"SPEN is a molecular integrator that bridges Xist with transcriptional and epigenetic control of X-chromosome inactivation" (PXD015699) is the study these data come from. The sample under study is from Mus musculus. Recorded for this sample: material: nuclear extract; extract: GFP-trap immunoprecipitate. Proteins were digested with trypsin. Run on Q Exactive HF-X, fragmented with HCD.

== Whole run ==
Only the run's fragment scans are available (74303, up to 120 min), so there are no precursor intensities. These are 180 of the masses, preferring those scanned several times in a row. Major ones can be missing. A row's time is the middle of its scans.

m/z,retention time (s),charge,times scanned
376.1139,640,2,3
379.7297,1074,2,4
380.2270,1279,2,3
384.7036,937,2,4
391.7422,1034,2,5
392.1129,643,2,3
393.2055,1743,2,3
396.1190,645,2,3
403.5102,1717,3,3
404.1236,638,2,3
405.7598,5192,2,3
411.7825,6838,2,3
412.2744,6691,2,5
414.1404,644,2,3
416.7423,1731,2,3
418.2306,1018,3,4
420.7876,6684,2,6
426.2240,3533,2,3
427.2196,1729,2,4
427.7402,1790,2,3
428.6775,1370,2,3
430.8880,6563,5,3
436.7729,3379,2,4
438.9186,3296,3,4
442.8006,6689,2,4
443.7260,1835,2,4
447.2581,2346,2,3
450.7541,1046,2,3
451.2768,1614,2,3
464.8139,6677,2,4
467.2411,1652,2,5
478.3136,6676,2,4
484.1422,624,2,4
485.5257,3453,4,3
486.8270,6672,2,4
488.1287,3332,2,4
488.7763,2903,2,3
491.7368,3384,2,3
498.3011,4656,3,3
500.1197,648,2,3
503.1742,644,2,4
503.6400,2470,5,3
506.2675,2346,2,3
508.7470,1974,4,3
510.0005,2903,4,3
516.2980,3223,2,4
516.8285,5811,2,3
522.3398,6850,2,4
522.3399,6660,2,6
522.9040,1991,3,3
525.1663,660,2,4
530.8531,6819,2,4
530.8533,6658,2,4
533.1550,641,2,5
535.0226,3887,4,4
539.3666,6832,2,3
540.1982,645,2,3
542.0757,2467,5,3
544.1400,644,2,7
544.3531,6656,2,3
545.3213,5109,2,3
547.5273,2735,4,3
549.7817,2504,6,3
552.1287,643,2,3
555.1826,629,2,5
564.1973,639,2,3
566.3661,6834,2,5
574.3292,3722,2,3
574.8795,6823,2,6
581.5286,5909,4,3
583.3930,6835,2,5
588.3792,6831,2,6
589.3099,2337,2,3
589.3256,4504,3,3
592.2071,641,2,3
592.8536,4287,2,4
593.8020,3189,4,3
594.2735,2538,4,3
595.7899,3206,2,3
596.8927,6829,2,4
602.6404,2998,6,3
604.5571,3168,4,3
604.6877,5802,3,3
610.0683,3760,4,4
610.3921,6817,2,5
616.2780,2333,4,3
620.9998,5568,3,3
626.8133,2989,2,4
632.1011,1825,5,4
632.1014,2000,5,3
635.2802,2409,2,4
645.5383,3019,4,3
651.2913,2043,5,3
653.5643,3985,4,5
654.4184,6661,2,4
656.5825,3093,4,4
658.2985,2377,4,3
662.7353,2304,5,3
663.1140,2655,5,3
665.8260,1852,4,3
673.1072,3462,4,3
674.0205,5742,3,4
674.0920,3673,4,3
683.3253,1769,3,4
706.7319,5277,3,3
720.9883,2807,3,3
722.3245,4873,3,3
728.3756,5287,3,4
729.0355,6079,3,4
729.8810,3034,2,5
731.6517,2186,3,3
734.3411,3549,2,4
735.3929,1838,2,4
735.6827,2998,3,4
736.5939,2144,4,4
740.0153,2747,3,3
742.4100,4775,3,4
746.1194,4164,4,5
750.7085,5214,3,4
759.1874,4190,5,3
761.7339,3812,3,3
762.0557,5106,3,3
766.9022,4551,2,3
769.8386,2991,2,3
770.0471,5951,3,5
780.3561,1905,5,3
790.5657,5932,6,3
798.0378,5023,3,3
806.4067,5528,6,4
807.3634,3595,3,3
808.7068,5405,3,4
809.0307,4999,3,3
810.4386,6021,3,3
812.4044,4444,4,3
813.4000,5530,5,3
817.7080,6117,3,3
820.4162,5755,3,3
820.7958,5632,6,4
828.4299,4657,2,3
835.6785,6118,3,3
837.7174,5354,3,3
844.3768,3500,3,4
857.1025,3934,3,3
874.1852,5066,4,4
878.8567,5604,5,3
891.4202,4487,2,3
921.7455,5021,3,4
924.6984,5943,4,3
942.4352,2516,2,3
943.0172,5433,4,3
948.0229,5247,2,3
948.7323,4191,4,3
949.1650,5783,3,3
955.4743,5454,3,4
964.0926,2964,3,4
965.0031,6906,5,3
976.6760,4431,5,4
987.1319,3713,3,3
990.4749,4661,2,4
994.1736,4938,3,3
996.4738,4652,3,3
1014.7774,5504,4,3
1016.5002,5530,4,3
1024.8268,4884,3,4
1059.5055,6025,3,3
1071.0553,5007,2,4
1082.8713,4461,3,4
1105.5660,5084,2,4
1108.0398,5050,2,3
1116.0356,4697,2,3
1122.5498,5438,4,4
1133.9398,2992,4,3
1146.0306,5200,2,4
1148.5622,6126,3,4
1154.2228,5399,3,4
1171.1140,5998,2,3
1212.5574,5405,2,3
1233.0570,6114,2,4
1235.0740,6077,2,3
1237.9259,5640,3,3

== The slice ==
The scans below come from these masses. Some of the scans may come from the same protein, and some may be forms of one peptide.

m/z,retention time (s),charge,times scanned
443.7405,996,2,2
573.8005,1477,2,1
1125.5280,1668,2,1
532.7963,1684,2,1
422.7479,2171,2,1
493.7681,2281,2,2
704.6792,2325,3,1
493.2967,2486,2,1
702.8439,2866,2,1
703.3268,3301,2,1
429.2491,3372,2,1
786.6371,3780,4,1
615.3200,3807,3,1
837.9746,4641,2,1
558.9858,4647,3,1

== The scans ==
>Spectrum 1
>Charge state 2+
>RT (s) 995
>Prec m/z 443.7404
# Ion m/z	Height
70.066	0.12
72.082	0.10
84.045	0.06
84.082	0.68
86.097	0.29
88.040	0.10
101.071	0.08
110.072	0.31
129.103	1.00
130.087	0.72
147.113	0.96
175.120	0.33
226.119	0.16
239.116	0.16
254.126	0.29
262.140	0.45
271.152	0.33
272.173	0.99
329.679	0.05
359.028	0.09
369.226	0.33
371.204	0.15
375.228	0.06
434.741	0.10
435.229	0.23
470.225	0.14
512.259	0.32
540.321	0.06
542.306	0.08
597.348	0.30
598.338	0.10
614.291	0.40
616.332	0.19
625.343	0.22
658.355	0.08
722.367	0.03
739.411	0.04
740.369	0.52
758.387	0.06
Assigned peaks:
y1-H2O	129.10
y1	147.11
y1-NH3	130.09
imm(K-NH3)	84.08
b7	740.37
y2	262.14
b2	271.15
b5	512.26
a6	597.35
b2-NH3	254.13
imm(L/I)	86.10
prec-NH3++	435.23
b6	625.34
y6	616.33
int(PGSLD)	470.23
imm(P)	70.07
prec-H2O++	434.74
imm(D)	88.04
y3	375.23
b7-H2O	722.37
Likeliest peptide: NRPGSLDK (confidence 98%)
Protein: Sickle tail protein (Skt, A2AQ25)

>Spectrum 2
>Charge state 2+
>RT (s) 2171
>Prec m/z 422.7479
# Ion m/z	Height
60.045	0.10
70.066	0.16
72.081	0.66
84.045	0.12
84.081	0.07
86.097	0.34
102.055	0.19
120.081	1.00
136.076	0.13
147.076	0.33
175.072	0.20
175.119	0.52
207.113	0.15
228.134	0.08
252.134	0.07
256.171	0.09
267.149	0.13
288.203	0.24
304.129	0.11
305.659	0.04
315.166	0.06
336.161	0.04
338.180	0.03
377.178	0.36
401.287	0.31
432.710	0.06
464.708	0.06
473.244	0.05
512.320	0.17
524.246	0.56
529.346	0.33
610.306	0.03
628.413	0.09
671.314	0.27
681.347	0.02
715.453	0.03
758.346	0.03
Assigned peaks:
imm(V)	72.08
y1	175.12
imm(L/I)	86.10
y4	529.35
y3	401.29
y2	288.20
a1	102.06
y4-NH3	512.32
imm(E-H2O)	84.05
imm(S)	60.05
y5	628.41
int(VQ)	228.13
int(SVQ)	315.17
y6	715.45
Likeliest peptide: ESVQILR (confidence 99%)
Protein: Homeobox protein TGIF1 (Tgif1, P70284)
Probably co-isolated: SSFFSDR [z=2] - b2 175.07, y3 377.18, y4 524.25, y5 671.31, y6 758.35

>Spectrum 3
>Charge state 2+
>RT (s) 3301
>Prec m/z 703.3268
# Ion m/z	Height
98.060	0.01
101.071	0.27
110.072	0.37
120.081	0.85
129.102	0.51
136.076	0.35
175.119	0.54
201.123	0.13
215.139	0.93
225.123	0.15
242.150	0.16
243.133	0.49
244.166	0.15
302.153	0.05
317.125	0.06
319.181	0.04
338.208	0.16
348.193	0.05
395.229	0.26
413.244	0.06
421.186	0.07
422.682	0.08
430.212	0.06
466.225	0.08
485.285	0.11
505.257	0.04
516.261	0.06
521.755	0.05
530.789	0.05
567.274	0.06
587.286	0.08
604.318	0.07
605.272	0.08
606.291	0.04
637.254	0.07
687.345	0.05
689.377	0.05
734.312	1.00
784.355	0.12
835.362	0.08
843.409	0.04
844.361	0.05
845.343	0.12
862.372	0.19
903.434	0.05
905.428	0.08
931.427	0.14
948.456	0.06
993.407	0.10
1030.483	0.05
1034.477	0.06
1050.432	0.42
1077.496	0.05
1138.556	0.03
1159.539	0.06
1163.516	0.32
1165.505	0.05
Assigned peaks:
y6	734.31
a2	215.14
y1	175.12
b2	243.13
y9	1050.43
y10	1163.52
imm(Q)	101.07
b4-H2O	395.23
y7	862.37
b3-H2O	338.21
b2-H2O	225.12
y7-NH3	845.34
y8	993.41
y7-H2O++	422.68
y5	637.25
y3	421.19
int(LGMQ)	430.21
int(GMQ)	317.13
y7-H2O	844.36
int(LGM)	302.15
Likeliest peptide: EILGMQPSEMDR (confidence 99%)
Protein: Sickle tail protein (Skt, A2AQ25)

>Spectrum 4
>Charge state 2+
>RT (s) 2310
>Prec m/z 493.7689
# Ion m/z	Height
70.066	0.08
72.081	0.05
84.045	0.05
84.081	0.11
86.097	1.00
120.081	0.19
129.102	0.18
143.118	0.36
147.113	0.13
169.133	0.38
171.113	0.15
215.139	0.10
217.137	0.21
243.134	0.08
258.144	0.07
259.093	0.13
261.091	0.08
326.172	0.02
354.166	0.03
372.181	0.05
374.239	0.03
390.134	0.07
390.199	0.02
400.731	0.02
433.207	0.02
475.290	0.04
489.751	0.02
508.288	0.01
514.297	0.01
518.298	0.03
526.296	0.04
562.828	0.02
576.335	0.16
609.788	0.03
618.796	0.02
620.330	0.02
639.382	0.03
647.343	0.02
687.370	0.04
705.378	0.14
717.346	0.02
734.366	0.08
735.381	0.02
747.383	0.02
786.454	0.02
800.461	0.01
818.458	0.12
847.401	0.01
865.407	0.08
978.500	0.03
Assigned peaks:
imm(L/I)	86.10
imm(F)	120.08
y1-H2O	129.10
y1	147.11
imm(K-NH3)	84.08
imm(E-H2O)	84.05
y4	526.30
y5	639.38
y6	786.45
y4-H2O	508.29
Likeliest peptide: EAFLEHLK (confidence 70%); other (confidence 30%)
Protein: Sickle tail protein (Skt, A2AQ25), if the peptide is right

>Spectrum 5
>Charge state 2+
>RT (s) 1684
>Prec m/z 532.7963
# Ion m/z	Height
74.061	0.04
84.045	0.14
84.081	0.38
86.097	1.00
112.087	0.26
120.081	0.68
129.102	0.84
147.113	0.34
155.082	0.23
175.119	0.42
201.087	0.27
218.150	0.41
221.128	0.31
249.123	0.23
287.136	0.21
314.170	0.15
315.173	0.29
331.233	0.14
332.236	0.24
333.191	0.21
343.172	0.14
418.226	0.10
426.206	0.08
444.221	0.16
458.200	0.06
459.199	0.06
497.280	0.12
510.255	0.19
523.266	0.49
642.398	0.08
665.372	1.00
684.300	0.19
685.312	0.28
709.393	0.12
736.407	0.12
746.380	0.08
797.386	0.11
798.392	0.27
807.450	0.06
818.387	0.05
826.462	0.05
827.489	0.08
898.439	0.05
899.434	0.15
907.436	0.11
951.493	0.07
Assigned peaks:
imm(L/I)	86.10
y7	665.37
y1	175.12
imm(R-NH3)	112.09
y7++	333.19
int(GSAA)	287.14
y8	736.41
b6	497.28
y11	951.49
y9	807.45
Likeliest peptide: LGSAAPAGPPAR (confidence 99%)
Protein: Carnosine N-methyltransferase (Carnmt1, Q80UY1)

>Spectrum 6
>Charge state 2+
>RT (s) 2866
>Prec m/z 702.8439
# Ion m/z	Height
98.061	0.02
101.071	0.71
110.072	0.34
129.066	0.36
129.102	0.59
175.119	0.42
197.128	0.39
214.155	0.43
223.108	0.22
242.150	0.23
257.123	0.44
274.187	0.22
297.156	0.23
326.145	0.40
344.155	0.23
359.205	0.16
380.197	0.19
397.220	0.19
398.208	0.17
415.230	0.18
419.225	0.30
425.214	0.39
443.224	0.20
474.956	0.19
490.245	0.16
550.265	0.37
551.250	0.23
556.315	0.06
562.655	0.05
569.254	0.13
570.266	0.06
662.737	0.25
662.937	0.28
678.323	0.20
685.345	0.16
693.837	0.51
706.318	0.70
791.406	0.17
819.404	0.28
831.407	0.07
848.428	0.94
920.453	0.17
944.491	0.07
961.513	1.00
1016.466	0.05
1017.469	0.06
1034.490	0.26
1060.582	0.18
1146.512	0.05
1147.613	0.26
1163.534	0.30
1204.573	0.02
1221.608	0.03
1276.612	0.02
Assigned peaks:
a1	101.07
y6	706.32
prec-H2O++	693.84
a2	214.16
y1	175.12
y10	1163.53
y7	819.40
y9	1034.49
b2	242.15
y8	920.45
y4	490.25
y3	359.21
b5-NH3	569.25
y9-NH3	1017.47
y10-NH3	1146.51
y11	1276.61
Likeliest peptide: QLENTISEMSPR (confidence 99%)
Protein: Sickle tail protein (Skt, A2AQ25)
Probably co-isolated: AGQSVIGLQMGTNK [z=2] - b2 129.07, b3 257.12, b4 344.16, y4 419.23, b5 443.22, y5 550.27, y6 678.32, y7 791.41, y8 848.43, y9 961.51, y10 1060.58, y11 1147.61

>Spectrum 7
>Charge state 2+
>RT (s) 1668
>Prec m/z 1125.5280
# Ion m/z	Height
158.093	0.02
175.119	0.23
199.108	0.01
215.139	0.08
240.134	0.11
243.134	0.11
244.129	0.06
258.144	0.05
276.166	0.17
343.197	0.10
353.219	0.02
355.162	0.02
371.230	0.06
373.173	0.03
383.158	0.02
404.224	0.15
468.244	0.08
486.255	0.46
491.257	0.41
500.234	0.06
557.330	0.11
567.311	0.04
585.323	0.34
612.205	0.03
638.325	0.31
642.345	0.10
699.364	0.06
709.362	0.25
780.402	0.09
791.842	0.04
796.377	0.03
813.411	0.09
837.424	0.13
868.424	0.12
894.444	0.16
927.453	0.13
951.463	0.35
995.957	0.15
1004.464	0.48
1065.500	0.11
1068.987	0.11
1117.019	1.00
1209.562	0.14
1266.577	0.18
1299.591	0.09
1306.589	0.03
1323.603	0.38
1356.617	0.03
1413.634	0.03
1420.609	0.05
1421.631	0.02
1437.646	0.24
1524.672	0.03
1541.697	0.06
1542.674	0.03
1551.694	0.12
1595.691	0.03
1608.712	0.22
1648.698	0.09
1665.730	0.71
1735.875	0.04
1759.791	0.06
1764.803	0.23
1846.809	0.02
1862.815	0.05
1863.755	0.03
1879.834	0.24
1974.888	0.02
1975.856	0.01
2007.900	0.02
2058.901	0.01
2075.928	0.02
Assigned peaks:
prec-NH3++	1117.02
y19	1665.73
y22++	1004.46
b4	486.26
y4	491.26
y15	1323.60
y10	951.46
b5	585.32
y5	638.33
y6	709.36
y21	1879.83
y16	1437.65
y1	175.12
y20	1764.80
y18	1608.71
y14	1266.58
y2	276.17
y9	894.44
y3	404.22
y22-NH3++	995.96
y13	1209.56
b9	927.45
y8	837.42
y17	1551.69
int(EK-H2O)	240.13
y11	1065.50
a5	557.33
y23++	1068.99
b2	243.13
b6	642.35
int(KDV)	343.20
y19-NH3	1648.70
b8	813.41
y7	780.40
b14	1299.59
b4-H2O	468.24
a2	215.14
b3	371.23
b18	1541.70
b20	1759.79
int(KD)	244.13
b7	699.36
int(EK)	258.14
y21-NH3	1862.82
y16-NH3	1420.61
b5-H2O	567.31
int(EKD)	373.17
b8-NH3	796.38
y15-NH3	1306.59
b15	1356.62
b19-NH3	1595.69
b18-NH3	1524.67
b16	1413.63
b23	2075.93
int(EKD-H2O)	355.16
y1-NH3	158.09
b22	1974.89
b3-H2O	353.22
y22	2007.90
b23-NH3	2058.90
Likeliest peptide: IEKDVGGNNGGSGNGGGAAFSQTR (confidence 99%)
Protein: Transcription factor Sp1 (Sp1, O89090)

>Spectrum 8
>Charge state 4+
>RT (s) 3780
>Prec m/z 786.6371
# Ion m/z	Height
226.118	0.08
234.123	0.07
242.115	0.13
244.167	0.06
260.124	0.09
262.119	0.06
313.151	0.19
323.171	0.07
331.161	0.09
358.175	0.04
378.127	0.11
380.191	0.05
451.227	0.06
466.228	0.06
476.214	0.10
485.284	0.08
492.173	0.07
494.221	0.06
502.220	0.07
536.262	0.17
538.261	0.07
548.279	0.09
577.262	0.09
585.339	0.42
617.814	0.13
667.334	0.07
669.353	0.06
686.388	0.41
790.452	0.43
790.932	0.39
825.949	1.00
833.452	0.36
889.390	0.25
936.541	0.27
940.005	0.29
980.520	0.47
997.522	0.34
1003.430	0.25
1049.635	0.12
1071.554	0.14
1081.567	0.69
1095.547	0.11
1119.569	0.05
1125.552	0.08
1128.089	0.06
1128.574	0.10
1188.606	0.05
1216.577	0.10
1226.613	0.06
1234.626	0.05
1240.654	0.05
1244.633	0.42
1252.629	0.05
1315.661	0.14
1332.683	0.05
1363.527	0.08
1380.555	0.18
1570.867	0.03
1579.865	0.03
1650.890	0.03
Assigned peaks:
y15++	825.95
y5	585.34
y6	686.39
y18++	997.52
y17++	940.01
y8	936.54
b9	1003.43
b8	889.39
b3-NH3	313.15
b12	1380.56
y9	1049.64
int(FDD)	378.13
int(DVNF)	476.21
b12-NH3	1363.53
int(NFDD)	492.17
int(NF-CO)	234.12
b9++	502.22
int(NF)	262.12
y2	244.17
y20++	1128.09
y22-NH3++	1226.61
y20-NH3++	1119.57
y14	1579.87
y15	1650.89
Likeliest peptide: NSKETDDVNFDDIASSENLLHLTANRPK (confidence 90%)
Protein: CD2-associated protein (Cd2ap, Q9JLQ0)

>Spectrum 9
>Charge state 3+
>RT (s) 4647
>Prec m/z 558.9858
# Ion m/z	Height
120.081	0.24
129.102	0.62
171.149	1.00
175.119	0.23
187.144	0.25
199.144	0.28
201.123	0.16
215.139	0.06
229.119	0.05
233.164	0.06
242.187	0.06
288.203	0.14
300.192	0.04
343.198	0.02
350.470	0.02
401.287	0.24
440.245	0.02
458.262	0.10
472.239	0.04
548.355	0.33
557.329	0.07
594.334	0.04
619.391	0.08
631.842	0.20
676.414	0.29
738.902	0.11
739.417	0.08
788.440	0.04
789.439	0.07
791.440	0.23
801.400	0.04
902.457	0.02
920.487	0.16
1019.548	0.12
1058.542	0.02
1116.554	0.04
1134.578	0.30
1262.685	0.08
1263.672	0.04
Assigned peaks:
a2	171.15
y4	548.36
y10	1134.58
y6	676.41
b2	199.14
int(TL-CO)	187.14
y3	401.29
imm(F)	120.08
y7	791.44
y1	175.12
y11++	631.84
int(VT)	201.12
y8	920.49
y2	288.20
y9	1019.55
y13++	738.90
int(TLKD)	458.26
y5	619.39
y11	1262.69
int(LK)	242.19
int(TL)	215.14
int(VE)	229.12
b3	300.19
y14++	788.44
int(KDVE)	472.24
int(KDV)	343.20
Likeliest peptide: VVTLKDVEDGAFLLR (confidence 99%)
Protein: Sickle tail protein (Skt, A2AQ25)

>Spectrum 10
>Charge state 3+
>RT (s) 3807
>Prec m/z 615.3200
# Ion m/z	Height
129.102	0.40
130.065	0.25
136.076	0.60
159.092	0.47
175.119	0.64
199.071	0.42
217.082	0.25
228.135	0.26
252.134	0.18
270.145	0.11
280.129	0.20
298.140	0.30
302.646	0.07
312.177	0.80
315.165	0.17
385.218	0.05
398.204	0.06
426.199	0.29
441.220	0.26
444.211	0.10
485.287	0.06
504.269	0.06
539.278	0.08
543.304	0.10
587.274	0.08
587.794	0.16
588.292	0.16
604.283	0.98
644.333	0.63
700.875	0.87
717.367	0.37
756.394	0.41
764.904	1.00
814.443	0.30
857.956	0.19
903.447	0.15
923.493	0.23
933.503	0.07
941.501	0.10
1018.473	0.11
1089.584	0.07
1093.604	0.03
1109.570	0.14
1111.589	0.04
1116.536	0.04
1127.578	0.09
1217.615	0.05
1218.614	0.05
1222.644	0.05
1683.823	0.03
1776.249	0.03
Assigned peaks:
y11++	764.90
y4	604.28
y10++	700.88
y2	312.18
y1	175.12
y9++	644.33
imm(Y)	136.08
imm(W)	159.09
b2-H2O	199.07
y11-NH3++	756.39
y5	717.37
y12++	814.44
b3-H2O	298.14
b4-H2O	426.20
y3	441.22
int(VQ)	228.14
b2	217.08
b8-H2O	923.49
y13++	857.96
int(SVQ)	315.17
y8++ isotope	588.29
y8++	587.79
y6	903.45
b9-H2O	1109.57
y7	1018.47
b8	941.50
b4	444.21
b9	1127.58
b5-H2O	539.28
y4++	302.65
int(LRD)	385.22
Likeliest peptide: ESVQILRDWLYEHR (confidence 99%)
Protein: Homeobox protein TGIF1 (Tgif1, P70284)

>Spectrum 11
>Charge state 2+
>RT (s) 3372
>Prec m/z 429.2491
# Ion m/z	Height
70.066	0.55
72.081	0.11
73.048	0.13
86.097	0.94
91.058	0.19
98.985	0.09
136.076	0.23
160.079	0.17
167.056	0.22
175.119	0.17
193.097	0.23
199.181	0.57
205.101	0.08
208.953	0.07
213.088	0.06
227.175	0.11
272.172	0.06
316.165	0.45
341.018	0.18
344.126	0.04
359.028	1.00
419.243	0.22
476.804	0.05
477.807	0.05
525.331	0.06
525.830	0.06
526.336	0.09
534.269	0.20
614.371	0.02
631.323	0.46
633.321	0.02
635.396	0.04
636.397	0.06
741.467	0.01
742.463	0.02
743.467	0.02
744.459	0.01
Assigned peaks:
imm(L/I)	86.10
a2	199.18
imm(P)	70.07
y5	631.32
y5++	316.17
y3	419.24
y4	534.27
y1	175.12
b2	227.18
int(PD)	213.09
int(PDM)	344.13
Likeliest peptide: LLPDMLR (confidence 90%)
Protein: Homeobox protein TGIF1 (Tgif1, P70284) (or a close relative)

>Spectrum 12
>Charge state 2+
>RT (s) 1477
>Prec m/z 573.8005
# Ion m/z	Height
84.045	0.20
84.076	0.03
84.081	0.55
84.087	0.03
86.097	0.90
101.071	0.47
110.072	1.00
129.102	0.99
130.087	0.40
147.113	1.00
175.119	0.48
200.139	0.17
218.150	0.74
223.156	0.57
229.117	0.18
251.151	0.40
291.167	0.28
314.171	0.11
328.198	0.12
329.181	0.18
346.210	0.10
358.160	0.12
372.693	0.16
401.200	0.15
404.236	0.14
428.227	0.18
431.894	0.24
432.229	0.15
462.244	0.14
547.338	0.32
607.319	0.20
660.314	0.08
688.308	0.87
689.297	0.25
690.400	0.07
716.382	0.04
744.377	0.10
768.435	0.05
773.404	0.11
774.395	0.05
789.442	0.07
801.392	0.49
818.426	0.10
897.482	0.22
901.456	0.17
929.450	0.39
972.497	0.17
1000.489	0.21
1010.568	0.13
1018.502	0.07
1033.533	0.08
Assigned peaks:
y1	147.11
y1-H2O	129.10
imm(L/I)	86.10
b6	688.31
y2	218.15
imm(K-NH3)	84.08
b7	801.39
imm(Q)	101.07
y1-NH3	130.09
b8	929.45
b9	1000.49
imm(E-H2O)	84.05
y3-NH3	329.18
b4	428.23
a9	972.50
a8	901.46
y2-H2O	200.14
b7++	401.20
y3-H2O	328.20
y3	346.21
a6	660.31
Likeliest peptide: RAAEMELQAK (confidence 99%)
Protein: Homeobox protein TGIF1 (Tgif1, P70284)

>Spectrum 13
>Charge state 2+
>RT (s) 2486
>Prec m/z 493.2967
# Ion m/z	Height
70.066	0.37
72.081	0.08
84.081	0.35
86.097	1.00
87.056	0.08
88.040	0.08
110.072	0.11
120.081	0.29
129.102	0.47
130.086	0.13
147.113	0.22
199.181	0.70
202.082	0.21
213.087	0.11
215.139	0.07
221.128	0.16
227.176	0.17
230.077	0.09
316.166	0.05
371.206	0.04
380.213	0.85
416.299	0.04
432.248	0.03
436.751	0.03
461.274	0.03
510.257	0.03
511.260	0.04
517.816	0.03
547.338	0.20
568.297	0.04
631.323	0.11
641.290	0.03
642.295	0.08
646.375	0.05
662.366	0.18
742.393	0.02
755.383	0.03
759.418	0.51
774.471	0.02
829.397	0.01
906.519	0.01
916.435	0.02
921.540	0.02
Relative to scan 11, this peptide measures about 128.10 Da heavier. Shared peaks include that scan's b2. Moved by the same mass, divided by the ion's charge: that scan's y3 to 547.34 (y4 here), y4 to 662.37 (y5 here), y5 to 759.42 (y6 here), y5++ to 380.21 (y6++ here).
Assigned peaks:
imm(L/I)	86.10
y6++	380.21
a2	199.18
y6	759.42
y1-H2O	129.10
imm(P)	70.07
imm(K-NH3)	84.08
y1	147.11
y4	547.34
y5	662.37
b2	227.18
y1-NH3	130.09
int(PD)	213.09
imm(D)	88.04
y6-H2O++	371.21
y3	416.30
y7++	436.75
y6-NH3	742.39
Likeliest peptide: LLPDMLRK (confidence 99%)
Protein: Homeobox protein TGIF1 (Tgif1, P70284) (or a close relative)

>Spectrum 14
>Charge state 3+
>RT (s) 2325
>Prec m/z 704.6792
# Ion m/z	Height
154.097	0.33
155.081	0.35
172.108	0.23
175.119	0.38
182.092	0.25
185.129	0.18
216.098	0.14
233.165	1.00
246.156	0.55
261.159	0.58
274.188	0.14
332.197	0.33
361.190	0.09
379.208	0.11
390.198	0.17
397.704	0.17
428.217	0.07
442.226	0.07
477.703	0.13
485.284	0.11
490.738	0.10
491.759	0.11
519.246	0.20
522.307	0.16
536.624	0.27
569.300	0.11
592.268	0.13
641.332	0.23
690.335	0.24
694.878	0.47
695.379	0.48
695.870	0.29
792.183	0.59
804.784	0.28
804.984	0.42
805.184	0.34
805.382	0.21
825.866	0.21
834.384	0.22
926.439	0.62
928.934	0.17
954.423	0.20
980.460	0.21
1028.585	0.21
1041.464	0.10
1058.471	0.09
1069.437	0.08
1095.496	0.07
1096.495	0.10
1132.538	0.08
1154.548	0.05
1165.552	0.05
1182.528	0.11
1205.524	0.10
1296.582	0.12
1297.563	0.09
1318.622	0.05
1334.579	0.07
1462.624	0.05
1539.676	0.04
Assigned peaks:
a2	233.17
y16++	926.44
b2	261.16
b3	332.20
y14++	834.38
y14-NH3++	825.87
y8	980.46
y4	519.25
y6++	397.70
y3	390.20
y11	1296.58
y10	1182.53
y8++	490.74
y9 isotope	1096.50
y9	1095.50
int(ALQD)	428.22
b12	1318.62
y13	1539.68
Likeliest peptide: FLALQDKNSDADFKENEK (confidence 99%)
Protein: E3 SUMO-protein ligase NSE2 (Nsmce2, Q91VT1)

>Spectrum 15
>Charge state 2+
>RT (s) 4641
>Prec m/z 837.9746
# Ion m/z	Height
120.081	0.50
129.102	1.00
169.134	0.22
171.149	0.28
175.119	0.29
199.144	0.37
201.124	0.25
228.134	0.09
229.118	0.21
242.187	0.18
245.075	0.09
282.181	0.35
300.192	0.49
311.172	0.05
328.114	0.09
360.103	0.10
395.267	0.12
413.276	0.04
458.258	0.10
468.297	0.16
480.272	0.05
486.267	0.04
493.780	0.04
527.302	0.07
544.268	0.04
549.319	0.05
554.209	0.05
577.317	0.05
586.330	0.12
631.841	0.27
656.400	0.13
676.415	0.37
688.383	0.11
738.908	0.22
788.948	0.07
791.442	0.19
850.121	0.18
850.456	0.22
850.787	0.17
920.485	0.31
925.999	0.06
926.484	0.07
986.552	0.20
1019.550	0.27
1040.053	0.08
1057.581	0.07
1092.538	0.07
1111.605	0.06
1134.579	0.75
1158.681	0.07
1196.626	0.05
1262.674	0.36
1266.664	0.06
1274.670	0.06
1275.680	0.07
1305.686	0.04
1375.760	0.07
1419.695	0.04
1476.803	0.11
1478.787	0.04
The same neutral mass as scan 9, at another charge and at about the same time. Recurring here: that scan's y6, y7, y8, y9, y10, y11, y11++ and y13++.
Assigned peaks:
y10	1134.58
imm(F)	120.08
b3	300.19
y6	676.42
b2	199.14
y11	1262.67
b3-H2O	282.18
y8	920.49
y1	175.12
a2	171.15
y11++	631.84
y9	1019.55
int(VT)	201.12
y13++	738.91
int(VE)	229.12
y7	791.44
int(LK)	242.19
b6	656.40
b4-H2O	395.27
y12++	688.38
y13	1476.80
int(TLKD)	458.26
int(ED)	245.08
b12 isotope	1275.68
y12	1375.76
b12	1274.67
b4	413.28
Likeliest peptide: VVTLKDVEDGAFLLR (confidence 99%)
Protein: Sickle tail protein (Skt, A2AQ25)

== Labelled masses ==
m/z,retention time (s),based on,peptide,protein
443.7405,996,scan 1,NRPGSLDK,Skt
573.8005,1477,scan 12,RAAEMELQAK,Tgif1
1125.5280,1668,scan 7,IEKDVGGNNGGSGNGGGAAFSQTR,Sp1
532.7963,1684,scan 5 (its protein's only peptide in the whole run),LGSAAPAGPPAR,Carnmt1 (rests on one peptide)
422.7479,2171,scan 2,ESVQILR,Tgif1
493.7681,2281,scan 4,EAFLEHLK (uncertain),"Skt, if the peptide is right"
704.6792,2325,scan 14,FLALQDKNSDADFKENEK,Nsmce2
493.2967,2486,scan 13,LLPDMLRK,Tgif1 (or a close relative)
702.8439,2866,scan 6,QLENTISEMSPR,Skt
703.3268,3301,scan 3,EILGMQPSEMDR,Skt
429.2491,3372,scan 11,LLPDMLR,Tgif1 (or a close relative)
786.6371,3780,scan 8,NSKETDDVNFDDIASSENLLHLTANRPK,Cd2ap
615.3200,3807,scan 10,ESVQILRDWLYEHR,Tgif1
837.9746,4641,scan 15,VVTLKDVEDGAFLLR,Skt
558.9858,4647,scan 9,VVTLKDVEDGAFLLR,Skt

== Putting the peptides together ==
- Scans 1, 3, 6, 9 and 15: 4 peptides of Sickle tail protein (Skt, A2AQ25). These scans cover residues 77-88, 745-759, 1677-1688 and 1758-1765 of its 1946 residues. Scan 4 may belong here too.
- Scans 2, 10, 11, 12 and 13: 5 peptides of Homeobox protein TGIF1 (Tgif1, P70284). These scans cover residues 45-58, 93-100 and 260-269 of its 272 residues. 2 of the peptides could also come from a close relative.